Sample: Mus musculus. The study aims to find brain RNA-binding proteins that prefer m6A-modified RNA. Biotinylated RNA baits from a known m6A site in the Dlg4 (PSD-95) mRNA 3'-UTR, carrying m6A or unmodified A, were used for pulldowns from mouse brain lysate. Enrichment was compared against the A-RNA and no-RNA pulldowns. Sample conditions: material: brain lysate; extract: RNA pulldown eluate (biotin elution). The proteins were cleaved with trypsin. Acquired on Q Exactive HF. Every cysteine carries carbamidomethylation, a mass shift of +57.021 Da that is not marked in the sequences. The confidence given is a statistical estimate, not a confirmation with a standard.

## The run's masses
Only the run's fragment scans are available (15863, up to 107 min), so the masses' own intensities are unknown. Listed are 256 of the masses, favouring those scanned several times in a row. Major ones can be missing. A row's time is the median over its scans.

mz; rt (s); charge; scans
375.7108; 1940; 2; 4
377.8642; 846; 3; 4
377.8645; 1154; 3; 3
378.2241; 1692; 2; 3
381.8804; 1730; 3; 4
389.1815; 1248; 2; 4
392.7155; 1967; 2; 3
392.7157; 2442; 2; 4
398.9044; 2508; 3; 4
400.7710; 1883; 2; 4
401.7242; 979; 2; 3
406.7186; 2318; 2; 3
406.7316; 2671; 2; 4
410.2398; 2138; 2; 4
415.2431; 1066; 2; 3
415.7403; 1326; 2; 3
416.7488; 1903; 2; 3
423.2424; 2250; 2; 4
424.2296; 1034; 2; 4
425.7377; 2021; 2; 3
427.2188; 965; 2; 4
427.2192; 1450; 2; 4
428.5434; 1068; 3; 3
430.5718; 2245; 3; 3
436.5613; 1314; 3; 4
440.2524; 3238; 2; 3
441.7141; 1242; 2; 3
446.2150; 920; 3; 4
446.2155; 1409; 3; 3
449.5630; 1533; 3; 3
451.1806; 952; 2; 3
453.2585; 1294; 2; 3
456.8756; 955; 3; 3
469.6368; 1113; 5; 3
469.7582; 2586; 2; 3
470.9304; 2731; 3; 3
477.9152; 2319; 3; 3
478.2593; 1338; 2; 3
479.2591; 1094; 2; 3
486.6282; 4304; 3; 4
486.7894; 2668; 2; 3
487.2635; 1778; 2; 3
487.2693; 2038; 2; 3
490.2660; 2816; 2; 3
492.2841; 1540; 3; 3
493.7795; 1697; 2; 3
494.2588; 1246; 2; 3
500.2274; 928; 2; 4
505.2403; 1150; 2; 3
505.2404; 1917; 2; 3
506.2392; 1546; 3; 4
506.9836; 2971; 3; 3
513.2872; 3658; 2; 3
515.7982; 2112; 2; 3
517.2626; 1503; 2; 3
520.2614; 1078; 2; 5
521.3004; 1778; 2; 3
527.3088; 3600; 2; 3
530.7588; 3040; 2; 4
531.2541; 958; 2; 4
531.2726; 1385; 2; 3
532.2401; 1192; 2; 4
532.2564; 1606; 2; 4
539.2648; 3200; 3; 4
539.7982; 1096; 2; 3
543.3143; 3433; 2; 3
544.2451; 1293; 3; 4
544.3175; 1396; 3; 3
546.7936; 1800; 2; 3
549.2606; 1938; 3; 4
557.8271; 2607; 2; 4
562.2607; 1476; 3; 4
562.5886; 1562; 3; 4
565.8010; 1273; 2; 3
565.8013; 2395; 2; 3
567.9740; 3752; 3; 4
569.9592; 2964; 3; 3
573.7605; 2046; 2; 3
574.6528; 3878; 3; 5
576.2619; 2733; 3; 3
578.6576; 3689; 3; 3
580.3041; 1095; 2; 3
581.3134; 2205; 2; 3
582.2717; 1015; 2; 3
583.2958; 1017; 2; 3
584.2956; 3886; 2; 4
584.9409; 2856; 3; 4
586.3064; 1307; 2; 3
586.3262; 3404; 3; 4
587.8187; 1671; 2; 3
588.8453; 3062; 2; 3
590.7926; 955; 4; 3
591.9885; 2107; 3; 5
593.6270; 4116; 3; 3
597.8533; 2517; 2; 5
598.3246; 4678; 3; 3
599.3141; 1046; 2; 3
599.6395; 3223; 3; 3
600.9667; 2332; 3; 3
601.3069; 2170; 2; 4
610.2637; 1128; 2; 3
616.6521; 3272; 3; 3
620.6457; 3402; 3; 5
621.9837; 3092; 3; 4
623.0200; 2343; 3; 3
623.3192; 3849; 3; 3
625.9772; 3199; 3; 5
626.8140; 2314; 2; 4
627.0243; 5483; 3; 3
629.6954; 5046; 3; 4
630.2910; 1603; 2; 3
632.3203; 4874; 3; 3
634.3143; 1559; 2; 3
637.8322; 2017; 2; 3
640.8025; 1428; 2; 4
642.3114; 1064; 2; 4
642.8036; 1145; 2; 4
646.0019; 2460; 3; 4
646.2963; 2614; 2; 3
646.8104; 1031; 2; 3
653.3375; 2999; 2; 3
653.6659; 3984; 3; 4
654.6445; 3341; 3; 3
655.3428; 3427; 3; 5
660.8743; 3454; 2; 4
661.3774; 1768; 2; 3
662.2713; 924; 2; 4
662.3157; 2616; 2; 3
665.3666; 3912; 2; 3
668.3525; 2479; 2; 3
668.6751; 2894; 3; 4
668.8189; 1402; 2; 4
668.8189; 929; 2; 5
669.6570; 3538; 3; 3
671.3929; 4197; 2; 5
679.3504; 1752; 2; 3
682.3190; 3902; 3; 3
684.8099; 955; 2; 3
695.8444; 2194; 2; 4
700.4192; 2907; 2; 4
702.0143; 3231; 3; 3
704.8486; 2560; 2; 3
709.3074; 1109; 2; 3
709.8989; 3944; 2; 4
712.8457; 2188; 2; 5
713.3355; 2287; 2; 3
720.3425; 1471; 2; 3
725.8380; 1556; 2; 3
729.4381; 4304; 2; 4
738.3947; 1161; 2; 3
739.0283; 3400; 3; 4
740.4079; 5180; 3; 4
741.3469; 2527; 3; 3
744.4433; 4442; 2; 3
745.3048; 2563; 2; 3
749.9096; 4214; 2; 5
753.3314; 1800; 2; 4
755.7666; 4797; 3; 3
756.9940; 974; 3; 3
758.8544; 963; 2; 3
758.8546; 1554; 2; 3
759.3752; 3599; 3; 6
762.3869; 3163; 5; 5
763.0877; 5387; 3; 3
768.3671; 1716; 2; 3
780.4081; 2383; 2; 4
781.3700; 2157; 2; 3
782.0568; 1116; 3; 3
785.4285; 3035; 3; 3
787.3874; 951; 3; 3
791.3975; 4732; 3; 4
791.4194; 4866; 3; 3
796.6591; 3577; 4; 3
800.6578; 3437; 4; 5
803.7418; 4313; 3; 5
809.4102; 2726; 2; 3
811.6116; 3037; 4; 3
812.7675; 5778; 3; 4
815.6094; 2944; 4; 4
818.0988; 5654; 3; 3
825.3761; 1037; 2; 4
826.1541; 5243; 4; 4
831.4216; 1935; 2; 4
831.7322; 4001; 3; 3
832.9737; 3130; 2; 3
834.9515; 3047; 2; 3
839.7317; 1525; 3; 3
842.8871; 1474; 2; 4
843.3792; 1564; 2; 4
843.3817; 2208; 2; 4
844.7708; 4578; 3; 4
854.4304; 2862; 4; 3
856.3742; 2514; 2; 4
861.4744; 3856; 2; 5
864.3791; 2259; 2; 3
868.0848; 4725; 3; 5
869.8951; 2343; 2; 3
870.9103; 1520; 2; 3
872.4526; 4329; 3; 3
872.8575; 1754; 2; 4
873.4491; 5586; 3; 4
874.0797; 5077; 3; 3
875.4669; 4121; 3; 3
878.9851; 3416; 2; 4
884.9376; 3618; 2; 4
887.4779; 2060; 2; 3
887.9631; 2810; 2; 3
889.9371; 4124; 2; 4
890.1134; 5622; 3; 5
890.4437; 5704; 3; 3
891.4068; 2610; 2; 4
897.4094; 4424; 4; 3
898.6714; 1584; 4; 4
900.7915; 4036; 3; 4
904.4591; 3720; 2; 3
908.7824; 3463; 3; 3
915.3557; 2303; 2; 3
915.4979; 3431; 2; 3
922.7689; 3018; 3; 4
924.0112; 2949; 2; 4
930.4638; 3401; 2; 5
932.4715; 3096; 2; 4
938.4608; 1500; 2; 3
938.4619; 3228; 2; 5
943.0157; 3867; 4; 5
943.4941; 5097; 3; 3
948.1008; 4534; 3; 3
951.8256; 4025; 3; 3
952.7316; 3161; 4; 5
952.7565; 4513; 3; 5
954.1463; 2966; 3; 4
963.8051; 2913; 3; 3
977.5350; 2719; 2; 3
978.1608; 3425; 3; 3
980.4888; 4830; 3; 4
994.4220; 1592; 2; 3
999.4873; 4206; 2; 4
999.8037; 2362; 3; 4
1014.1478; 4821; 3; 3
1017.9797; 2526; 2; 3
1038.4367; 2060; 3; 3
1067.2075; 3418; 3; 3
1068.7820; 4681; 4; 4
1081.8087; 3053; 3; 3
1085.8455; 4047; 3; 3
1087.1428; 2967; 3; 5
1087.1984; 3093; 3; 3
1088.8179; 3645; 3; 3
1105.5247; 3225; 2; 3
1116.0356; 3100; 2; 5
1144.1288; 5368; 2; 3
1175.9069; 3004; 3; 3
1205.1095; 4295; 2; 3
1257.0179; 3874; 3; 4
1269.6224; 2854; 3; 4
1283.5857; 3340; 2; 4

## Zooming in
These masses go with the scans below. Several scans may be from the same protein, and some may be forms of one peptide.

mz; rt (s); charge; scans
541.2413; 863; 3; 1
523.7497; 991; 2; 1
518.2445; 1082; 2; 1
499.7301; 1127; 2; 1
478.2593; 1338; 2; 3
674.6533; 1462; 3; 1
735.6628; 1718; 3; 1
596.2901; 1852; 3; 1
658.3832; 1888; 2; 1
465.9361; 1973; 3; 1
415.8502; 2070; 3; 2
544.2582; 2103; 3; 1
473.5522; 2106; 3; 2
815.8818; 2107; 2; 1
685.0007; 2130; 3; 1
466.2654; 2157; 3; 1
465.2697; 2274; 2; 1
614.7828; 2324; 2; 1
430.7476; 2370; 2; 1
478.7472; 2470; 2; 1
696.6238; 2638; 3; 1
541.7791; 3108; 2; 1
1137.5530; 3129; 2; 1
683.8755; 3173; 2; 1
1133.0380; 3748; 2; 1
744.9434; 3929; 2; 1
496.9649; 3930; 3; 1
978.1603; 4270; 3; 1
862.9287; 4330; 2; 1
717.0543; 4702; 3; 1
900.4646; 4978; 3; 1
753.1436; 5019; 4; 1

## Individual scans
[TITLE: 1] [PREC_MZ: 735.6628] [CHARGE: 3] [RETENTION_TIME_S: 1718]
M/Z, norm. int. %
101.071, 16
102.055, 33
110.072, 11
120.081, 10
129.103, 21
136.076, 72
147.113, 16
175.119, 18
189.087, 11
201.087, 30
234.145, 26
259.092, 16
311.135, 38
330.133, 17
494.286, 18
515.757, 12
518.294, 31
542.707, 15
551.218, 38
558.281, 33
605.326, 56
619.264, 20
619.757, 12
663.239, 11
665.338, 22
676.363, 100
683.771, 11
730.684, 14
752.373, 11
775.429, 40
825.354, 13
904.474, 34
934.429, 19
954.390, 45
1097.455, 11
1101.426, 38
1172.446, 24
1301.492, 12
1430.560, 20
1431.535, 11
Best match: [Gln->pyro-Glu]-QAQQDRDEM[Oxidation]AEEVASGNLSK
Reliability: 99%
Source protein: Myosin-14 (Myh14, Q6URW6)
Peak labels: 101.071 (imm(Q)) | 102.055 (imm(E)) | 129.103 (y1-H2O) | 147.113 (y1) | 201.087 (AE internal) | 234.145 (y2) | 259.092 (EE internal) | 311.135 (b3) | 518.294 (y5) | 542.707 (b9-NH3^2) | 551.218 (b9^2) | 605.326 (y6) | 676.363 (y7) | 775.429 (y8) | 825.354 (b7) | 904.474 (y9) | 954.390 (b8) | 1101.426 (b9) | 1430.560 (b12)

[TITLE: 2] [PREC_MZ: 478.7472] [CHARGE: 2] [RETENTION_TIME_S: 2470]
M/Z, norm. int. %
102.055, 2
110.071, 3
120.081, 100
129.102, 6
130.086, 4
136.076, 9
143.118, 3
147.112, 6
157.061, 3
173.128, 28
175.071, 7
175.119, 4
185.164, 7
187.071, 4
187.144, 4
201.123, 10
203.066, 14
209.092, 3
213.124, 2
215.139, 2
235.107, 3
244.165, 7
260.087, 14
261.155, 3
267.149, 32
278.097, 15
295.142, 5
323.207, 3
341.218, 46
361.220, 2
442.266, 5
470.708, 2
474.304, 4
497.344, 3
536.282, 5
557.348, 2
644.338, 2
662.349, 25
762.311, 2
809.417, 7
Best match: FFGYTPPK
Reliability: 99%
Source protein: Histidine-rich glycoprotein (Hrg, Q9ESB3)
Peak labels: 120.081 (imm(F)) | 129.102 (y1-H2O) | 130.086 (y1-NH3) | 136.076 (imm(Y)) | 147.112 (y1) | 213.124 (y4-NH3^2) | 244.165 (y2) | 267.149 (a2) | 295.142 (b2) | 323.207 (y3-H2O) | 341.218 (y3) | 442.266 (y4) | 644.338 (y6-H2O) | 662.349 (y6) | 809.417 (y7)

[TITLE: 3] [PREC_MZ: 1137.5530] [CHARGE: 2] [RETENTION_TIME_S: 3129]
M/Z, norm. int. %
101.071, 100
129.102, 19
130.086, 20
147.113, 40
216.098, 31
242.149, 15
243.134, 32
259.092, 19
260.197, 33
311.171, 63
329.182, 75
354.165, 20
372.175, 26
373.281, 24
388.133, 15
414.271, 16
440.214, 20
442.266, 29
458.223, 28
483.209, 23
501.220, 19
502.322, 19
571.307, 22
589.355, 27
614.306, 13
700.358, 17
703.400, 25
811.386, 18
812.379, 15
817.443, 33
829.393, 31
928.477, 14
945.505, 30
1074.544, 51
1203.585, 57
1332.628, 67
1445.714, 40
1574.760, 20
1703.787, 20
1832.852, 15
Best match: LSQLEEELEEEQNNSELLK
Reliability: 99%
Source protein: Myosin-14 (Myh14, Q6URW6)
Peak labels: 101.071 (imm(Q)) | 129.102 (y1-H2O) | 130.086 (y1-NH3) | 147.113 (y1) | 216.098 (SQ internal) | 242.149 (QL internal) | 243.134 (LE internal) | 259.092 (EE internal) | 260.197 (y2) | 311.171 (b3-H2O) | 329.182 (b3) | 354.165 (LEE-H2O internal) | 372.175 (LEE internal) | 373.281 (y3) | 388.133 (EEE internal) | 414.271 (a4) | 442.266 (b4) | 458.223 (SQLE internal) | 501.220 (LEEE internal) | 502.322 (y4) | 571.307 (b5) | 589.355 (y5) | 700.358 (b6) | 703.400 (y6) | 811.386 (b7-H2O) | 817.443 (y7) | 829.393 (b7) | 928.477 (y8-NH3) | 945.505 (y8) | 1074.544 (y9) | 1203.585 (y10) | 1332.628 (y11) | 1445.714 (y12) | 1574.760 (y13) | 1703.787 (y14) | 1832.852 (y15)

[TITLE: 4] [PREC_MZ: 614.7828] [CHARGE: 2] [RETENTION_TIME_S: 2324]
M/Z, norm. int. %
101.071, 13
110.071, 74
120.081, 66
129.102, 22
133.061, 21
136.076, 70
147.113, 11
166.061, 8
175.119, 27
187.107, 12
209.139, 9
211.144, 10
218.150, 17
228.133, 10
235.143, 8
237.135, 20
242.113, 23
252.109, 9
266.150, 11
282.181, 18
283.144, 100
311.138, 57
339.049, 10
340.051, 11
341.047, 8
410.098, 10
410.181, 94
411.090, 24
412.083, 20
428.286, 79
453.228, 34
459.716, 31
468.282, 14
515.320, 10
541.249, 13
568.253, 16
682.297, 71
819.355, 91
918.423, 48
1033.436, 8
Best match: FYVHNDMFR
Reliability: 99%
Source protein: Ras GTPase-activating protein-binding protein 2 (G3bp2, P97379)
Peak labels: 110.071 (imm(H)) | 120.081 (imm(F)) | 136.076 (imm(Y)) | 175.119 (y1) | 209.139 (VH-CO internal) | 237.135 (VH internal) | 252.109 (HN internal) | 283.144 (a2) | 311.138 (b2) | 410.181 (y6^2) | 453.228 (y3) | 459.716 (y7^2) | 541.249 (y8^2) | 568.253 (y4) | 682.297 (y5) | 819.355 (y6) | 918.423 (y7)

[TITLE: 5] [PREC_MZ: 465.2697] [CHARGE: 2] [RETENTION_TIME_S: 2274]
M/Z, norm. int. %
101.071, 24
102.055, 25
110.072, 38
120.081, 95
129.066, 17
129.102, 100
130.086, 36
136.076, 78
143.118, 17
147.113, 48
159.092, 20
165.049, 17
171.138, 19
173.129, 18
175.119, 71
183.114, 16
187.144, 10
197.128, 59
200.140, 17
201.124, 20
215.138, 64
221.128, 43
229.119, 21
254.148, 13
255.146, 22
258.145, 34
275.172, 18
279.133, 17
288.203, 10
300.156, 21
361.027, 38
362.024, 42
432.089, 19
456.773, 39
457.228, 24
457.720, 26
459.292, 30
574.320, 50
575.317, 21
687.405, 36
Best match: EILDALQK
Reliability: 99%
Source protein: Nesprin-1 (Syne1, Q6ZWR6)
Peak labels: 101.071 (imm(Q)) | 102.055 (a1) | 129.102 (y1-H2O) | 130.086 (y1-NH3) | 147.113 (y1) | 215.138 (a2) | 258.145 (y2-NH3) | 275.172 (y2) | 300.156 (LDA internal) | 459.292 (y4) | 574.320 (y5) | 687.405 (y6)

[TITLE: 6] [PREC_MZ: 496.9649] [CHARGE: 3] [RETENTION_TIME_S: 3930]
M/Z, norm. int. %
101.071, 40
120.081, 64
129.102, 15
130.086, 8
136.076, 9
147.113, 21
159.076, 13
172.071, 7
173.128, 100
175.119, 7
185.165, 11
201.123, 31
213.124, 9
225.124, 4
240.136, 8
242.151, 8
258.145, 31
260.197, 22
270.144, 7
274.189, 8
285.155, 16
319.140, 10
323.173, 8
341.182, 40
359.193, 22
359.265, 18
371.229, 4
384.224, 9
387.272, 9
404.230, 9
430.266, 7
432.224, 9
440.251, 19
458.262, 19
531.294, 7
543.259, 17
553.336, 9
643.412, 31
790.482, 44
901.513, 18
Best match: TVSAVLQFGNIVLK
Reliability: 99%
Source protein: Myosin-14 (Myh14, Q6URW6)
Peak labels: 101.071 (imm(Q)) | 120.081 (imm(F)) | 129.102 (y1-H2O) | 130.086 (y1-NH3) | 147.113 (y1) | 159.076 (SA internal) | 172.071 (GN internal) | 173.128 (a2) | 201.123 (b2) | 240.136 (VSA-H2O internal) | 242.151 (LQ internal) | 258.145 (VSA internal) | 260.197 (y2) | 270.144 (b3-H2O) | 285.155 (GNI internal) | 319.140 (FGN internal) | 341.182 (b4-H2O) | 359.193 (b4) | 359.265 (y3) | 371.229 (SAVL internal) | 384.224 (GNIV internal) | 430.266 (a5) | 432.224 (FGNI internal) | 440.251 (b5-H2O) | 458.262 (b5) | 553.336 (b6-H2O) | 643.412 (y6) | 790.482 (y7) | 901.513 (y8-NH3)

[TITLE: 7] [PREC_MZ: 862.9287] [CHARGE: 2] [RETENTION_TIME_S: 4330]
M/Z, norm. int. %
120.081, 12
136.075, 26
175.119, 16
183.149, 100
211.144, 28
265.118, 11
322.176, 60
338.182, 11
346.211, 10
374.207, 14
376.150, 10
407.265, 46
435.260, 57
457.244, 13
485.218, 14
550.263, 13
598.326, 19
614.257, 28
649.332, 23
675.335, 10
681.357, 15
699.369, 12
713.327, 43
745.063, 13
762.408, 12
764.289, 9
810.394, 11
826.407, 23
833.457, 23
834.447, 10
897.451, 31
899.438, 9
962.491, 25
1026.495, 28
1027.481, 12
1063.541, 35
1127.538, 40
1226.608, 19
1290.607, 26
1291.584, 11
Best match: [Gln->pyro-Glu]-QLPIYTEAIVEM[Oxidation]YR
Reliability: 99%
Source protein: Myosin-14 (Myh14, Q6URW6)
Peak labels: 136.075 (imm(Y)) | 175.119 (y1) | 183.149 (LP-CO internal) | 211.144 (LP internal) | 265.118 (YT internal) | 322.176 (b3) | 338.182 (y2) | 374.207 (PIY internal) | 407.265 (a4) | 435.260 (b4) | 485.218 (y3) | 550.263 (y4-CH4SO) | 598.326 (b5) | 614.257 (y4) | 649.332 (y5-CH4SO) | 675.335 (PIYTEA internal) | 681.357 (b6-H2O) | 699.369 (b6) | 713.327 (y5) | 810.394 (b7-H2O) | 826.407 (y6) | 833.457 (y7-CH4SO) | 897.451 (y7) | 899.438 (b8) | 962.491 (y8-CH4SO) | 1026.495 (y8) | 1063.541 (y9-CH4SO) | 1127.538 (y9) | 1226.608 (y10-CH4SO) | 1290.607 (y10)

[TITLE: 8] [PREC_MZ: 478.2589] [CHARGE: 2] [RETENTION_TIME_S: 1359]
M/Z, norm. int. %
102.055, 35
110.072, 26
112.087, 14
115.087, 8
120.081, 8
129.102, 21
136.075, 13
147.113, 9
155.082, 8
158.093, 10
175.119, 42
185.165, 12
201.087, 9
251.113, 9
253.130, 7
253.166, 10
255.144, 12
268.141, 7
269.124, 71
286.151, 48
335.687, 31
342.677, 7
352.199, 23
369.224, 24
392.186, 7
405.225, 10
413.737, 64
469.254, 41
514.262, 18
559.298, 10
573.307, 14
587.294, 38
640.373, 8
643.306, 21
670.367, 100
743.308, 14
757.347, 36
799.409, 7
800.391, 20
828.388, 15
Best match: ERPGFPPR
Reliability: 99%
Source protein: Ras GTPase-activating protein-binding protein 2 (G3bp2, P97379)
Peak labels: 102.055 (a1) | 112.087 (imm(R-NH3)) | 120.081 (imm(F)) | 155.082 (PG internal) | 158.093 (y1-NH3) | 175.119 (y1) | 255.144 (y2-NH3) | 268.141 (b2-H2O) | 269.124 (b2-NH3) | 286.151 (b2) | 335.687 (y6^2) | 342.677 (b6^2) | 352.199 (y3-NH3) | 369.224 (y3) | 405.225 (y7-NH3^2) | 413.737 (y7^2) | 469.254 (precursor-H2O^2) | 559.298 (a5) | 587.294 (b5) | 670.367 (y6)

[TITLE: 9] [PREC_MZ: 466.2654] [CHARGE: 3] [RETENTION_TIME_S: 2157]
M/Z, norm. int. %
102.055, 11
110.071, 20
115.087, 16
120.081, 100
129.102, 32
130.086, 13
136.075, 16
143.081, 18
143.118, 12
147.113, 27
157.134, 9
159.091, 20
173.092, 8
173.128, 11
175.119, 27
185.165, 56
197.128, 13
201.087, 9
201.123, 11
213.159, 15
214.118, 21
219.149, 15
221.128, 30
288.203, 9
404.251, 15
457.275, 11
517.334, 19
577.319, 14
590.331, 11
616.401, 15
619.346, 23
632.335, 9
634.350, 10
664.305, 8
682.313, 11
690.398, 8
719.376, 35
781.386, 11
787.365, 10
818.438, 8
Best match: LSHAN[Deamidated]SAVVLSAVK
Reliability: 85%
Next best: something else - 15%
Source protein: AP-2 complex subunit beta (Ap2b1, Q9DBG3) (or a close relative)
Peak labels: 110.071 (imm(H)) | 129.102 (y1-H2O) | 130.086 (y1-NH3) | 147.113 (y1) | 173.128 (a2) | 201.123 (b2) | 404.251 (y4) | 517.334 (y5) | 616.401 (y6) | 664.305 (b7-H2O) | 682.313 (b7) | 781.386 (b8)

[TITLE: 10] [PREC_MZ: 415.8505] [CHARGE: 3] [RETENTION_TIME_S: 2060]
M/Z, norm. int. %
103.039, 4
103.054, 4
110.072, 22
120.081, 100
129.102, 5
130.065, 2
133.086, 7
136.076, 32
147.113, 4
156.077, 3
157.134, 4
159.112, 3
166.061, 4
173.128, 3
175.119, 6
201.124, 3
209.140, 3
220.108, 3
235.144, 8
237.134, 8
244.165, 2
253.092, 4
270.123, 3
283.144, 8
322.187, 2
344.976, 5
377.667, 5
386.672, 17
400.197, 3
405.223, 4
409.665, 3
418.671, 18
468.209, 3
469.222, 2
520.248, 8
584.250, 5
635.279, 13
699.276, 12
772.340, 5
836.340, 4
Compared with scan 4, this peptide measures about 16.98 Da heavier. The peaks in common include scan 4's y1. Shifted by that mass, divided by the ion's charge: that scan's y5 to 699.276, y6 to 836.340, y6^2 to 418.671, y7^2 to 468.209.
Best match: FYVHN[Deamidated]DM[Oxidation]FR
Reliability: 99%
Source protein: Ras GTPase-activating protein-binding protein 2 (G3bp2, P97379)
Peak labels: 110.072 (imm(H)) | 120.081 (imm(F)) | 136.076 (imm(Y)) | 175.119 (y1) | 209.140 (VH-CO internal) | 237.134 (VH internal) | 253.092 (HN[Deamidated] internal) | 283.144 (a2) | 322.187 (y2) | 386.672 (y6-CH4SO^2) | 400.197 (YVH internal) | 405.223 (y3-CH4SO) | 409.665 (y6-H2O^2) | 418.671 (y6^2) | 468.209 (y7^2) | 469.222 (y3) | 520.248 (y4-CH4SO) | 584.250 (y4) | 635.279 (y5-CH4SO) | 699.276 (y5) | 772.340 (y6-CH4SO) | 836.340 (y6)

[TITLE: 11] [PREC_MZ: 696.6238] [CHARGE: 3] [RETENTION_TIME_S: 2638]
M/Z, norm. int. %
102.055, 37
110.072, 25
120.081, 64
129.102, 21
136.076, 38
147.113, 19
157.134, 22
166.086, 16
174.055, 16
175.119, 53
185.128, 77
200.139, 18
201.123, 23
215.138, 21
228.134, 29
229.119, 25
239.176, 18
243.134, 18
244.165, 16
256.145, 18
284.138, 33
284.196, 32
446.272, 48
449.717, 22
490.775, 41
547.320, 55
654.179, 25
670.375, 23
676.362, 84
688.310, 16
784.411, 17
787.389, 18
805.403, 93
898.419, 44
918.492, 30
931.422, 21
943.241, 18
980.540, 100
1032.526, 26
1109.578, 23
Best match: DDM[Oxidation]EM[Oxidation]CELNLEETGLTR
Reliability: 99%
Source protein: Unconventional myosin-VI (Myo6, Q64331)
Peak labels: 102.055 (imm(E)) | 175.119 (y1) | 446.272 (y4) | 547.320 (y5) | 654.179 (b5) | 676.362 (y6) | 787.389 (y7-H2O) | 805.403 (y7) | 918.492 (y8) | 943.241 (b7) | 1032.526 (y9)

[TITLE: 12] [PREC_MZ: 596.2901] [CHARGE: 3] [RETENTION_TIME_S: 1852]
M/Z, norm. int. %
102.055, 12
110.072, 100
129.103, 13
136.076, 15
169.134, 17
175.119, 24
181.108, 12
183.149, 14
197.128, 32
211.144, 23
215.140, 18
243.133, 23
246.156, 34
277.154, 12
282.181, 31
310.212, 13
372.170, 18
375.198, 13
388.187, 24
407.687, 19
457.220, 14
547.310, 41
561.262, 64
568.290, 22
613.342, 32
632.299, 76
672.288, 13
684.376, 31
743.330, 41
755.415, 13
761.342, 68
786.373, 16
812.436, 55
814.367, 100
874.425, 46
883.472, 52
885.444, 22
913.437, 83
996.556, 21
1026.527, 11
Best match: RQEEEAAVLEAGEEAR
Reliability: 99%
Source protein: Myosin-14 (Myh14, Q6URW6)
Peak labels: 102.055 (imm(E)) | 175.119 (y1) | 215.140 (LE-CO internal) | 243.133 (LE internal) | 246.156 (y2) | 372.170 (b6^2) | 375.198 (y3) | 407.687 (b7^2) | 457.220 (b8^2) | 561.262 (y5) | 632.299 (y6) | 672.288 (b5) | 743.330 (b6) | 761.342 (y7) | 786.373 (a7) | 814.367 (b7) | 874.425 (y8) | 885.444 (a8) | 913.437 (b8) | 1026.527 (b9)
Likely also present: VPLAGAAGGPGIGR [z=2] - 197.128 (b2) | 310.212 (b3) | 613.342 (y7) | 684.376 (y8) | 755.415 (y9) | 812.436 (y10) | 883.472 (y11) | 996.556 (y12)

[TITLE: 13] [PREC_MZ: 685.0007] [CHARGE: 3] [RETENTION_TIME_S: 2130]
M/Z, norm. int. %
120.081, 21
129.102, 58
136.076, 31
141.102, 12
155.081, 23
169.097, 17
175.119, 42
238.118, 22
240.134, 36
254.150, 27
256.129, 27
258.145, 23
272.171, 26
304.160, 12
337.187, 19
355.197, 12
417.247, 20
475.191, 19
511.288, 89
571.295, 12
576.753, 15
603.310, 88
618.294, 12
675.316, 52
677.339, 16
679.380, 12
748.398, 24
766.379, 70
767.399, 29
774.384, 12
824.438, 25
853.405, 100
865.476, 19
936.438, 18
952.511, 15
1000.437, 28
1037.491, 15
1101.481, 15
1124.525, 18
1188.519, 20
Best match: KEPGVPASVSTM[Oxidation]SYGELER
Reliability: 99%
Source protein: Myosin-14 (Myh14, Q6URW6)
Peak labels: 136.076 (imm(Y)) | 155.081 (PG internal) | 169.097 (b3-H2O^2) | 175.119 (y1) | 238.118 (PAS-H2O internal) | 240.134 (b2-H2O) | 254.150 (PGV internal) | 256.129 (PAS internal) | 258.145 (b2) | 304.160 (y2) | 337.187 (b3-H2O) | 355.197 (b3) | 417.247 (y3) | 511.288 (b5) | 603.310 (y5) | 679.380 (b7) | 748.398 (b8-H2O) | 766.379 (y6) | 853.405 (y7) | 865.476 (b9) | 936.438 (y8-CH4SO) | 952.511 (b10) | 1000.437 (y8) | 1037.491 (y9-CH4SO) | 1101.481 (y9) | 1124.525 (y10-CH4SO) | 1188.519 (y10)

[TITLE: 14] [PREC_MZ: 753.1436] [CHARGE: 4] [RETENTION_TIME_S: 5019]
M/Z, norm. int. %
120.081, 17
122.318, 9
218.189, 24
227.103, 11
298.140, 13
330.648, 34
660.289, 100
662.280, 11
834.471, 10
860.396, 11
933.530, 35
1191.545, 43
Best match: LPPLNIGEVLTLPEANFPSFSLPNCNR
Reliability: 60%
Next best: something else - 40%
Source protein: Histidine-rich glycoprotein (Hrg, Q9ESB3), if the peptide is right
Peak labels: 120.081 (imm(F)) | 227.103 (PE internal) | 298.140 (PEA internal) | 330.648 (y5^2) | 660.289 (y5) | 834.471 (b8) | 860.396 (y7) | 933.530 (b9) | 1191.545 (y10)

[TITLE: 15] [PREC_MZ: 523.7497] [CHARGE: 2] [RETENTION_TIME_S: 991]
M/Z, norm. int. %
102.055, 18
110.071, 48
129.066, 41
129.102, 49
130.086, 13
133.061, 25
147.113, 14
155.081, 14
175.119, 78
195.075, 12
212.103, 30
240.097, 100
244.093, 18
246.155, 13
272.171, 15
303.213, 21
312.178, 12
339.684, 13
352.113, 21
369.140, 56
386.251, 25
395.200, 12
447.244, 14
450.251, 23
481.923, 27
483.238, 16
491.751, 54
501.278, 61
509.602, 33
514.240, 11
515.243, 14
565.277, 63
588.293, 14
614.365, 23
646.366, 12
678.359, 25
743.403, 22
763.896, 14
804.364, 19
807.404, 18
Best match: [Gln->pyro-Glu]-QQEIDM[Oxidation]KR
Reliability: 99%
Source protein: Unconventional myosin-VI (Myo6, Q64331)
Peak labels: 102.055 (imm(E)) | 175.119 (y1) | 212.103 (a2) | 240.097 (b2) | 303.213 (y2) | 339.684 (y5^2) | 352.113 (b3-NH3) | 369.140 (b3) | 386.251 (y3-CH4SO) | 395.200 (y6-H2O^2) | 450.251 (y3) | 491.751 (precursor-CH4SO^2) | 501.278 (y4-CH4SO) | 565.277 (y4) | 614.365 (y5-CH4SO) | 678.359 (y5) | 743.403 (y6-CH4SO) | 807.404 (y6)

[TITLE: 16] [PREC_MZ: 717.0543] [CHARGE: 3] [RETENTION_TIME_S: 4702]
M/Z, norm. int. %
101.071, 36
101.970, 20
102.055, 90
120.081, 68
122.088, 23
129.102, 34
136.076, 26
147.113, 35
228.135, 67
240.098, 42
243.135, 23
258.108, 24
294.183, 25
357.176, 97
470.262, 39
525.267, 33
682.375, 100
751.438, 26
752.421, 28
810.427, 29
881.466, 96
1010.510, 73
Best match: INEILSVLEQEAQSSTLFK
Reliability: 99%
Source protein: Nesprin-1 (Syne1, Q6ZWR6)
Peak labels: 101.071 (imm(Q)) | 102.055 (imm(E)) | 120.081 (imm(F)) | 129.102 (y1-H2O) | 147.113 (y1) | 228.135 (b2) | 240.098 (EQ-H2O internal) | 243.135 (EI internal) | 258.108 (EQ internal) | 294.183 (y2) | 357.176 (b3) | 470.262 (b4) | 682.375 (y6) | 751.438 (b7-H2O) | 752.421 (b7-NH3) | 810.427 (y7) | 881.466 (y8) | 1010.510 (y9)

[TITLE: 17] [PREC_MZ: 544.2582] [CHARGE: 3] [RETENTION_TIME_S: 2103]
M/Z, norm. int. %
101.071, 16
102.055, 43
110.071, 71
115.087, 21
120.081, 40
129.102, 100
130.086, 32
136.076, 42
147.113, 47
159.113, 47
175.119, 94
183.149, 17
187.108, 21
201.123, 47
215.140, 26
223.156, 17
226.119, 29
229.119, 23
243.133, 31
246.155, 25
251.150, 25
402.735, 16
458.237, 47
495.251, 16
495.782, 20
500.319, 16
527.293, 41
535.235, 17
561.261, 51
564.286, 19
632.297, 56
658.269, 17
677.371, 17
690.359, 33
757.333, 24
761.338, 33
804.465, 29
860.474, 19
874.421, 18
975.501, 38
Against scan 12, this peptide measures about 156.10 Da lighter. The peaks in common include that scan's y1, y2, y5, y6, y7 and y8. Moved by the same mass: that scan's b7 to 658.269 (b6 here), b8 to 757.333 (b7 here).
Best match: QEEEAAVLEAGEEAR
Reliability: 99%
Source protein: Myosin-14 (Myh14, Q6URW6)
Peak labels: 101.071 (a1) | 102.055 (imm(E)) | 175.119 (y1) | 246.155 (y2) | 561.261 (y5) | 632.297 (y6) | 658.269 (b6) | 757.333 (b7) | 761.338 (y7) | 874.421 (y8)

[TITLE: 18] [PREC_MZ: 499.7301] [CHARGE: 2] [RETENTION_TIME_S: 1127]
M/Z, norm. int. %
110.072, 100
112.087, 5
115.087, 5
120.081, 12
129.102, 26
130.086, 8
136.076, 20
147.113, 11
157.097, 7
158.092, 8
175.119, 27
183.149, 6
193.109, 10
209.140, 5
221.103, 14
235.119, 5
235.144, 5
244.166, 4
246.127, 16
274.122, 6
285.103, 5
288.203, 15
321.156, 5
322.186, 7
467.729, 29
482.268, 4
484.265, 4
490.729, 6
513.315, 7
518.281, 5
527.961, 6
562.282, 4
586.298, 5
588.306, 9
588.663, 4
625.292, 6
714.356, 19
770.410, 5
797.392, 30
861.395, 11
Best match: HM[Oxidation]QTFYR
Reliability: 99%
Source protein: Lariat debranching enzyme (Dbr1, Q923B1)
Peak labels: 110.072 (imm(H)) | 112.087 (imm(R-NH3)) | 120.081 (imm(F)) | 136.076 (imm(Y)) | 158.092 (y1-NH3) | 175.119 (y1) | 221.103 (b2-CH4SO) | 285.103 (b2) | 321.156 (y2-NH3) | 467.729 (precursor-CH4SO^2) | 490.729 (precursor-H2O^2) | 586.298 (y4) | 714.356 (y5) | 797.392 (y6-CH4SO) | 861.395 (y6)

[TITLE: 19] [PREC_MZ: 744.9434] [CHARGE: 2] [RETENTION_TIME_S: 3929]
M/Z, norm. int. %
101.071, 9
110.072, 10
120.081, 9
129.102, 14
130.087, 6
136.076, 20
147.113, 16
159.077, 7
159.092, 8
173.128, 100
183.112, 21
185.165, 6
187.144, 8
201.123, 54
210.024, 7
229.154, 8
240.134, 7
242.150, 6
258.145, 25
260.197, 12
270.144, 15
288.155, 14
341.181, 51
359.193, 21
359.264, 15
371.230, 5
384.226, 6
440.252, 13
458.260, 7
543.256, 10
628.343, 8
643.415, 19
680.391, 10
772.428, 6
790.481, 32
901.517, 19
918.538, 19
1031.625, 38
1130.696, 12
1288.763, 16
Same neutral mass as scan 6, at another charge and at about the same time. The peaks in common include scan 6's b2, b4, b5, y1, y2, y3, y6 and y7.
Best match: TVSAVLQFGNIVLK
Reliability: 99%
Source protein: Myosin-14 (Myh14, Q6URW6)
Peak labels: 101.071 (imm(Q)) | 120.081 (imm(F)) | 129.102 (y1-H2O) | 130.087 (y1-NH3) | 147.113 (y1) | 159.077 (SA internal) | 173.128 (a2) | 183.112 (b2-H2O) | 201.123 (b2) | 240.134 (VSA-H2O internal) | 242.150 (LQ internal) | 258.145 (VSA internal) | 260.197 (y2) | 270.144 (b3-H2O) | 288.155 (b3) | 341.181 (b4-H2O) | 359.193 (b4) | 359.264 (y3) | 371.230 (SAVL internal) | 384.226 (GNIV internal) | 440.252 (b5-H2O) | 458.260 (b5) | 643.415 (y6) | 790.481 (y7) | 901.517 (y8-NH3) | 918.538 (y8) | 1031.625 (y9) | 1130.696 (y10) | 1288.763 (y12)

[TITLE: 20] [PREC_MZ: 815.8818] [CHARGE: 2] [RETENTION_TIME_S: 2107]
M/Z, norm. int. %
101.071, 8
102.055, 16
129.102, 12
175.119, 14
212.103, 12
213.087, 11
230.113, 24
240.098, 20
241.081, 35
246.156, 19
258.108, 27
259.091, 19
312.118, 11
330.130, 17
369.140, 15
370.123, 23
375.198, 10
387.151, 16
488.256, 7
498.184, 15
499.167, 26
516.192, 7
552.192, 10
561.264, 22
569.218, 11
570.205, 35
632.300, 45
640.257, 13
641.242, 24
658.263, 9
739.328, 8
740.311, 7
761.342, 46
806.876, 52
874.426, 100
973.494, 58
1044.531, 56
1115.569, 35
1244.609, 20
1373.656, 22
The same neutral mass as scan 17, at another charge and at about the same time. The peaks in common include scan 17's b6, y1, y2, y5, y6, y7 and y8.
Best match: QEEEAAVLEAGEEAR
Reliability: 99%
Source protein: Myosin-14 (Myh14, Q6URW6)
Peak labels: 101.071 (a1) | 102.055 (imm(E)) | 175.119 (y1) | 230.113 (a2) | 240.098 (b2-H2O) | 241.081 (b2-NH3) | 246.156 (y2) | 258.108 (b2) | 259.091 (EE internal) | 312.118 (EEA-H2O internal) | 330.130 (EEA internal) | 369.140 (b3-H2O) | 370.123 (b3-NH3) | 375.198 (y3) | 387.151 (b3) | 498.184 (b4-H2O) | 499.167 (b4-NH3) | 516.192 (b4) | 561.264 (y5) | 569.218 (b5-H2O) | 570.205 (b5-NH3) | 632.300 (y6) | 640.257 (b6-H2O) | 641.242 (b6-NH3) | 658.263 (b6) | 739.328 (b7-H2O) | 740.311 (b7-NH3) | 761.342 (y7) | 806.876 (precursor-H2O^2) | 874.426 (y8) | 973.494 (y9) | 1044.531 (y10) | 1115.569 (y11) | 1244.609 (y12) | 1373.656 (y13)

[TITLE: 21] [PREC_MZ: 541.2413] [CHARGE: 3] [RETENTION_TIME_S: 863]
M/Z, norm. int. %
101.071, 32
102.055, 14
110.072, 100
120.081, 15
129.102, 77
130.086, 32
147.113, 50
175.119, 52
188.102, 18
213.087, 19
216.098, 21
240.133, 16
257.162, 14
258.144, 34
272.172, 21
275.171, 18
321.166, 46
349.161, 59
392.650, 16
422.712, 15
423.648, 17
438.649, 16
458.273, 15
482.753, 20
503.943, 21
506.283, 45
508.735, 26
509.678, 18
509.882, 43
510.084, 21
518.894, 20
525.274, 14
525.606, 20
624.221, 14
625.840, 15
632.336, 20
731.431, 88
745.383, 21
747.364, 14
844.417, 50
Best match: NTDQATM[Oxidation]PDNTAAQK
Reliability: 90%
Source protein: Myosin-14 (Myh14, Q6URW6)
Peak labels: 101.071 (imm(Q)) | 129.102 (y1-H2O) | 130.086 (y1-NH3) | 147.113 (y1) | 188.102 (a2) | 216.098 (b2) | 257.162 (y2-H2O) | 258.144 (y2-NH3) | 275.171 (y2) | 422.712 (y8^2) | 632.336 (y6) | 747.364 (y7) | 844.417 (y8)

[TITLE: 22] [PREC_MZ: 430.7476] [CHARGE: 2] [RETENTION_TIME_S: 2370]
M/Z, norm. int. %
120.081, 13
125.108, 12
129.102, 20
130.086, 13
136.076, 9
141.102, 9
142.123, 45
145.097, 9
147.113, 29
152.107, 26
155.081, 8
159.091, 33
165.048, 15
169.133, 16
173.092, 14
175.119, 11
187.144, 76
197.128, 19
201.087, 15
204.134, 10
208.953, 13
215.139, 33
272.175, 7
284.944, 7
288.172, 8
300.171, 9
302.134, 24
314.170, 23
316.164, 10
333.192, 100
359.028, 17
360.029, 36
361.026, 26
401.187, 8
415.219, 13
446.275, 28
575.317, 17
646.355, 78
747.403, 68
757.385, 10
Best match: LTAEIWK
Reliability: 99%
Source protein: Myosin-14 (Myh14, Q6URW6)
Peak labels: 129.102 (y1-H2O) | 130.086 (y1-NH3) | 145.097 (TA-CO internal) | 147.113 (y1) | 155.081 (TA-H2O internal) | 159.091 (imm(W)) | 173.092 (TA internal) | 187.144 (a2) | 197.128 (b2-H2O) | 201.087 (AE internal) | 215.139 (b2) | 272.175 (IW-CO internal) | 300.171 (IW internal) | 302.134 (TAE internal) | 314.170 (AEI internal) | 316.164 (y2-NH3) | 333.192 (y2) | 415.219 (b4) | 446.275 (y3) | 575.317 (y4) | 646.355 (y5) | 747.403 (y6)

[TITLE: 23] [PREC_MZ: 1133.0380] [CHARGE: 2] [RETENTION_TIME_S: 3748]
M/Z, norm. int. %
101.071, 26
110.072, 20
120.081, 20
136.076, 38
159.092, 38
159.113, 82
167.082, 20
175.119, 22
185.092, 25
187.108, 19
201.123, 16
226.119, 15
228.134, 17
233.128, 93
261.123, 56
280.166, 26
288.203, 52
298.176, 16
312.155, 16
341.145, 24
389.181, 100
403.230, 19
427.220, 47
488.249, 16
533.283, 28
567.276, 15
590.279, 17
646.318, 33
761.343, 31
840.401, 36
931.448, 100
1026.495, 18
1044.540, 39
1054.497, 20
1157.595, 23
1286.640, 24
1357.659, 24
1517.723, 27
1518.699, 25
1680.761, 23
Best match: SAPSLEYCAELLGLDQDDLR
Reliability: 99%
Source protein: Unconventional myosin-VI (Myo6, Q64331)
Peak labels: 101.071 (imm(Q)) | 136.076 (imm(Y)) | 175.119 (y1) | 228.134 (a3) | 280.166 (PSL-H2O internal) | 288.203 (y2) | 298.176 (PSL internal) | 403.230 (y3) | 427.220 (PSLE internal) | 567.276 (b6-H2O) | 590.279 (PSLEY internal) | 646.318 (y5) | 761.343 (y6) | 931.448 (y8) | 1044.540 (y9) | 1286.640 (y11) | 1517.723 (y13)

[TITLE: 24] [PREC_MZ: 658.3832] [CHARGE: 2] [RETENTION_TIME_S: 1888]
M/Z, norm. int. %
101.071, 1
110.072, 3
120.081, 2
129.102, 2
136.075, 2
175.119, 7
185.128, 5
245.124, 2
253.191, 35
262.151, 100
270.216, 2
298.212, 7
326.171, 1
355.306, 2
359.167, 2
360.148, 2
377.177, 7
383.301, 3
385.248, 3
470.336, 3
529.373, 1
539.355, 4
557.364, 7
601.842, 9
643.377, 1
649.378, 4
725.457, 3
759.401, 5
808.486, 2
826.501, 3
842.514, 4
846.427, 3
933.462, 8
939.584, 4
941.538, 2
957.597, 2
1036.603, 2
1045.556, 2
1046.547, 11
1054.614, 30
Best match: unknown

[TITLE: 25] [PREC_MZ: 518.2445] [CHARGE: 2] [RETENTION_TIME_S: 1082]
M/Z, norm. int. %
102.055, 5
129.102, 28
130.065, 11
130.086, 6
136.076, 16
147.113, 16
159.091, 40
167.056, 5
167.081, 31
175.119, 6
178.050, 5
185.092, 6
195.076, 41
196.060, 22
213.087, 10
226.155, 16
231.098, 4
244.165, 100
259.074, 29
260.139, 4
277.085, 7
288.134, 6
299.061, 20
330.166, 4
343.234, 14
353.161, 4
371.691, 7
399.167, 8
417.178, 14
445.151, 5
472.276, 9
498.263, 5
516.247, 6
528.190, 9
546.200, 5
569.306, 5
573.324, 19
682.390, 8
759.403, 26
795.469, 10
Best match: EM[Oxidation]WTEVPK
Reliability: 99%
Source protein: Small nuclear ribonucleoprotein Sm D2 (Snrpd2, P62317)
Peak labels: 102.055 (a1) | 129.102 (y1-H2O) | 130.086 (y1-NH3) | 147.113 (y1) | 159.091 (imm(W)) | 213.087 (b2-CH4SO) | 226.155 (y2-H2O) | 231.098 (TE internal) | 244.165 (y2) | 259.074 (b2-H2O) | 260.139 (WT-CO internal) | 277.085 (b2) | 288.134 (WT internal) | 330.166 (TEV internal) | 343.234 (y3) | 371.691 (y6-NH3^2) | 399.167 (b3-CH4SO) | 417.178 (WTE internal) | 445.151 (b3-H2O) | 472.276 (y4) | 516.247 (WTEV internal) | 546.200 (b4-H2O) | 573.324 (y5) | 759.403 (y6)

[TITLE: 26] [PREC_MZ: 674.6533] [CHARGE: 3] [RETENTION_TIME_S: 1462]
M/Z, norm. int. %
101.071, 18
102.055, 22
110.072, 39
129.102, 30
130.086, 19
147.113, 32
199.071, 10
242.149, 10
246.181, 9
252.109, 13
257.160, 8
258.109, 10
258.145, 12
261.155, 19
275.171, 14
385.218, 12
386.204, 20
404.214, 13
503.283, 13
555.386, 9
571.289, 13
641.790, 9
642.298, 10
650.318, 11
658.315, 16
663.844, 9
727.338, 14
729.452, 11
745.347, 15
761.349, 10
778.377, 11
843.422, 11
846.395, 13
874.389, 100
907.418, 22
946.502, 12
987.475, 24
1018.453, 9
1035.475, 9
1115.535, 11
Best match: RLDGESSELQEQM[Oxidation]VEQK
Reliability: 99%
Source protein: Myosin-14 (Myh14, Q6URW6)
Peak labels: 101.071 (imm(Q)) | 102.055 (imm(E)) | 129.102 (y1-H2O) | 130.086 (y1-NH3) | 147.113 (y1) | 242.149 (LQ internal) | 257.160 (y2-H2O) | 258.109 (QE internal) | 258.145 (y2-NH3) | 275.171 (y2) | 385.218 (b3) | 386.204 (y3-H2O) | 404.214 (y3) | 503.283 (y4) | 571.289 (b5) | 650.318 (y5) | 658.315 (b6) | 727.338 (b7-H2O) | 745.347 (b7) | 761.349 (y6-NH3) | 778.377 (y6) | 843.422 (y7-CH4SO) | 846.395 (a8) | 874.389 (b8) | 907.418 (y7) | 987.475 (b9) | 1018.453 (y8-NH3) | 1035.475 (y8) | 1115.535 (b10)

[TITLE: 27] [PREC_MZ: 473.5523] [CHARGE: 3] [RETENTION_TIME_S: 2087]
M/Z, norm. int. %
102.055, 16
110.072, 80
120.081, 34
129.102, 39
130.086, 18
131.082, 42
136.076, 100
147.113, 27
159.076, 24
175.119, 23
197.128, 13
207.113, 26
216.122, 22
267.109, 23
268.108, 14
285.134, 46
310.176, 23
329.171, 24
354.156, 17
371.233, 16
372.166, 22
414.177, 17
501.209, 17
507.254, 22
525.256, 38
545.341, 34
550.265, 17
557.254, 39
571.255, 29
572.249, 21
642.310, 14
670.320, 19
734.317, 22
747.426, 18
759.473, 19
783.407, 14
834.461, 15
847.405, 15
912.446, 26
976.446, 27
Best match: ASFHELYNM[Oxidation]YK
Reliability: 99%
Source protein: Unconventional myosin-VI (Myo6, Q64331)
Peak labels: 102.055 (imm(E)) | 110.072 (imm(H)) | 120.081 (imm(F)) | 129.102 (y1-H2O) | 130.086 (y1-NH3) | 131.082 (a2) | 136.076 (imm(Y)) | 147.113 (y1) | 159.076 (b2) | 267.109 (HE internal) | 285.134 (FH internal) | 310.176 (y2) | 354.156 (SFH-H2O internal) | 372.166 (SFH internal) | 414.177 (FHE internal) | 501.209 (SFHE internal) | 507.254 (y4-CH4SO) | 525.256 (y8-CH4SO^2) | 557.254 (y8^2) | 571.255 (y4) | 572.249 (b5) | 670.320 (y5-CH4SO) | 734.317 (y5) | 783.407 (y6-CH4SO) | 847.405 (y6) | 912.446 (y7-CH4SO) | 976.446 (y7)

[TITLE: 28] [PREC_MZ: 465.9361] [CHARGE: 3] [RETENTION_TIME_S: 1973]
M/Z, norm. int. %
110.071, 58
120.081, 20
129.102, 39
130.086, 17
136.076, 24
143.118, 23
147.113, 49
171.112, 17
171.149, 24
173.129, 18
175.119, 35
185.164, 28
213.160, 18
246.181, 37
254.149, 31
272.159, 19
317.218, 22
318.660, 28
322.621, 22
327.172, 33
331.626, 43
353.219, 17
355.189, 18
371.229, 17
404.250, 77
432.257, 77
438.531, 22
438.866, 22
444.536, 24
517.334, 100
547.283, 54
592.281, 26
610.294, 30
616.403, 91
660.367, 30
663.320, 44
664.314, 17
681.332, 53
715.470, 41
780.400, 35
Against scan 9, the neutral mass is about 0.99 Da lighter. The peaks in common include scan 9's y1, y4, y5 and y6. Shifted by that mass: that scan's b7 to 681.332, b8 to 780.400.
Best match: LSHANSAVVLSAVK
Reliability: 99%
Source protein: AP-2 complex subunit beta (Ap2b1, Q9DBG3) (or a close relative)
Peak labels: 110.071 (imm(H)) | 129.102 (y1-H2O) | 130.086 (y1-NH3) | 143.118 (AV-CO internal) | 147.113 (y1) | 171.112 (AV internal) | 173.129 (a2) | 185.164 (VL-CO internal) | 213.160 (VL internal) | 246.181 (y2) | 254.149 (LSA-H2O internal) | 272.159 (LSA internal) | 317.218 (y3) | 371.229 (VLSA internal) | 404.250 (y4) | 517.334 (y5) | 592.281 (b6-H2O) | 610.294 (b6) | 616.403 (y6) | 663.320 (b7-H2O) | 681.332 (b7) | 715.470 (y7) | 780.400 (b8)

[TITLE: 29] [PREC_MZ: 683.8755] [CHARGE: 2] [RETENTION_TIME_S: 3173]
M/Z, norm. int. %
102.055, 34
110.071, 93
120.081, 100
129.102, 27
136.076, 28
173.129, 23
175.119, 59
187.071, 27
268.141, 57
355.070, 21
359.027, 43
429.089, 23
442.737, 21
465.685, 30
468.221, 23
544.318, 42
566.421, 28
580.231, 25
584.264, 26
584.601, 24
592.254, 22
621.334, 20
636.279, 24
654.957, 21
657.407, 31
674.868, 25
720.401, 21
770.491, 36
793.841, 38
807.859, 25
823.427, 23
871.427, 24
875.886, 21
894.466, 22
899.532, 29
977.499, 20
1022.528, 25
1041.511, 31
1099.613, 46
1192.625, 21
Best match: [Gln->pyro-Glu]-QRAEELLAQLGR
Reliability: 99%
Source protein: Myosin-14 (Myh14, Q6URW6)
Peak labels: 102.055 (imm(E)) | 175.119 (y1) | 268.141 (b2) | 468.221 (b4) | 544.318 (y5) | 580.231 (b5-NH3) | 657.407 (y6) | 674.868 (precursor-H2O^2) | 770.491 (y7) | 823.427 (b7) | 894.466 (b8) | 899.532 (y8) | 1022.528 (b9) | 1099.613 (y10) | 1192.625 (b11)

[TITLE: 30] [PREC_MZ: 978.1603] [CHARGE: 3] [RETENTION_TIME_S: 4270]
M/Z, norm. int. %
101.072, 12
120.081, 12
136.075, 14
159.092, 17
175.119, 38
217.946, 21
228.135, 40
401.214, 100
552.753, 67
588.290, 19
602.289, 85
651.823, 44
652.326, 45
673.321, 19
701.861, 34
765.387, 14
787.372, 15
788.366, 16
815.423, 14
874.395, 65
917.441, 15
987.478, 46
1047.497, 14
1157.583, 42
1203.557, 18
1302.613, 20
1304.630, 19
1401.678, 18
Best match: HVDAHATLSDGVVVQVM[Oxidation]GLLSNSGQPER
Reliability: 90%
Source protein: Ras GTPase-activating protein-binding protein 2 (G3bp2, P97379)
Peak labels: 101.072 (imm(Q)) | 175.119 (y1) | 228.135 (VQ internal) | 401.214 (y3) | 552.753 (b11^2) | 602.289 (b12^2) | 651.823 (b13^2) | 652.326 (b13^2 13C) | 673.321 (y6) | 765.387 (b15^2) | 787.372 (y7) | 874.395 (y8) | 987.478 (y9) | 1047.497 (b10) | 1157.583 (y11) | 1203.557 (b12) | 1304.630 (y12)

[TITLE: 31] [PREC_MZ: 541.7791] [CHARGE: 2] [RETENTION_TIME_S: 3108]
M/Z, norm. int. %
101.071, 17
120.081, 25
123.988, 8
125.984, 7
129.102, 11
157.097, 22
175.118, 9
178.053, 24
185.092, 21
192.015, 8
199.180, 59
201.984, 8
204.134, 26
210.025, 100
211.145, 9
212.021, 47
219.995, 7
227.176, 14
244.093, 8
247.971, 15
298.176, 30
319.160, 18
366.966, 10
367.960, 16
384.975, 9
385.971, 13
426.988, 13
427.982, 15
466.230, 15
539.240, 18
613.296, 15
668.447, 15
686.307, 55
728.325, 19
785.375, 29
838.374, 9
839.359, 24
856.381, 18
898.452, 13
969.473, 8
Best match: SPLVFGFCR
Reliability: 90%
Source protein: Histidine-rich glycoprotein (Hrg, Q9ESB3)
Peak labels: 120.081 (imm(F)) | 157.097 (a2) | 175.118 (y1) | 185.092 (b2) | 298.176 (b3) | 539.240 (y4) | 686.307 (y5) | 785.375 (y6) | 898.452 (y7)

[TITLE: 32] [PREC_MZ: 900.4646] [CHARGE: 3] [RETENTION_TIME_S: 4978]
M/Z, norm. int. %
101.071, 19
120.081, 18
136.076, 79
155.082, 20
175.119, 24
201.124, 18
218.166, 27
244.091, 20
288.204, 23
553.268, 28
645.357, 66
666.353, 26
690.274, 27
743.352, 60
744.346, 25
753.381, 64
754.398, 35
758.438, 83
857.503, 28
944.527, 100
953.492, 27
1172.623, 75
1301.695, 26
Best match: GPLSSSDVPLPDYAQDLSVIEEVIR
Reliability: 90%
Source protein: Dymeclin (Dym, Q8CHY3)
Peak labels: 101.071 (imm(Q)) | 136.076 (imm(Y)) | 155.082 (b2) | 175.119 (y1) | 201.124 (LS internal) | 244.091 (QD internal) | 288.204 (y2) | 645.357 (y5) | 690.274 (PDYAQD internal) | 743.352 (b8) | 758.438 (y6) | 857.503 (y7) | 944.527 (y8) | 953.492 (b10)

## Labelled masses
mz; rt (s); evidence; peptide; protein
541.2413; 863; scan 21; NTDQATM[Oxidation]PDNTAAQK; Myh14
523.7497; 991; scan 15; [Gln->pyro-Glu]-QQEIDM[Oxidation]KR; Myo6
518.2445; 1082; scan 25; EM[Oxidation]WTEVPK; Snrpd2
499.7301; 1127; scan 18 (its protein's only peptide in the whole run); HM[Oxidation]QTFYR; Dbr1 (rests on one peptide)
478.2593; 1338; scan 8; ERPGFPPR; G3bp2
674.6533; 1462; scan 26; RLDGESSELQEQM[Oxidation]VEQK; Myh14
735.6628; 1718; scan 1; [Gln->pyro-Glu]-QAQQDRDEM[Oxidation]AEEVASGNLSK; Myh14
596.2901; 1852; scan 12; RQEEEAAVLEAGEEAR; Myh14
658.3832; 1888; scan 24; not assigned; -
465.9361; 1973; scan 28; LSHANSAVVLSAVK; Ap2b1 (or a close relative)
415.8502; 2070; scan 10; FYVHN[Deamidated]DM[Oxidation]FR; G3bp2
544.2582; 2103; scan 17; QEEEAAVLEAGEEAR; Myh14
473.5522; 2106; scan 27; ASFHELYNM[Oxidation]YK; Myo6
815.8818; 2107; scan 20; QEEEAAVLEAGEEAR; Myh14
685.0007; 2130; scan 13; KEPGVPASVSTM[Oxidation]SYGELER; Myh14
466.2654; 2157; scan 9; LSHAN[Deamidated]SAVVLSAVK; Ap2b1 (or a close relative)
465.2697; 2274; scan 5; EILDALQK; Syne1
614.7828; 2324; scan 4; FYVHNDMFR; G3bp2
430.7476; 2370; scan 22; LTAEIWK; Myh14
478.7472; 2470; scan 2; FFGYTPPK; Hrg
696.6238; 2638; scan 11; DDM[Oxidation]EM[Oxidation]CELNLEETGLTR; Myo6
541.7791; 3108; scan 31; SPLVFGFCR; Hrg
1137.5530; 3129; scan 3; LSQLEEELEEEQNNSELLK; Myh14
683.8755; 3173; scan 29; [Gln->pyro-Glu]-QRAEELLAQLGR; Myh14
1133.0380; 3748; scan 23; SAPSLEYCAELLGLDQDDLR; Myo6
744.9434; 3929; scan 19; TVSAVLQFGNIVLK; Myh14
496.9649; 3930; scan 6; TVSAVLQFGNIVLK; Myh14
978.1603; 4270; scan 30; HVDAHATLSDGVVVQVM[Oxidation]GLLSNSGQPER; G3bp2
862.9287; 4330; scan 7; [Gln->pyro-Glu]-QLPIYTEAIVEM[Oxidation]YR; Myh14
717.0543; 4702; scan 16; INEILSVLEQEAQSSTLFK; Syne1
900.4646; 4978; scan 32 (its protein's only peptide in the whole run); GPLSSSDVPLPDYAQDLSVIEEVIR; Dym (rests on one peptide)
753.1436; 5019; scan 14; LPPLNIGEVLTLPEANFPSFSLPNCNR (uncertain); Hrg, if the peptide is right

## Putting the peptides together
- Scans 1, 3, 6, 7, 12, 13, 17, 19, 20, 21, 22, 26 and 29: 11 peptides of Myosin-14 (Myh14, Q6URW6). These scans cover residues 146-159, 222-240, 372-385, 389-403, 637-643, 1080-1108, 1400-1415, 1726-1745 and 1759-1777 of its 2000 residues.
- Scans 2 and 31: 2 peptides of Histidine-rich glycoprotein (Hrg, Q9ESB3). These scans cover residues 209-217 and 518-525 of its 525 residues. Scan 14 may belong here too.
- Scans 4, 8, 10 and 30: 3 peptides of Ras GTPase-activating protein-binding protein 2 (G3bp2, P97379). These scans cover residues 79-106, 124-132 and 298-305 of its 482 residues.
- Scans 5 and 16: 2 peptides of Nesprin-1 (Syne1, Q6ZWR6). These scans cover residues 834-852 and 3002-3009 of its 8799 residues.
- Scans 11, 15, 23 and 27: 4 peptides of Unconventional myosin-VI (Myo6, Q64331). These scans cover residues 368-387, 709-719, 1136-1143 and 1199-1215 of its 1262 residues.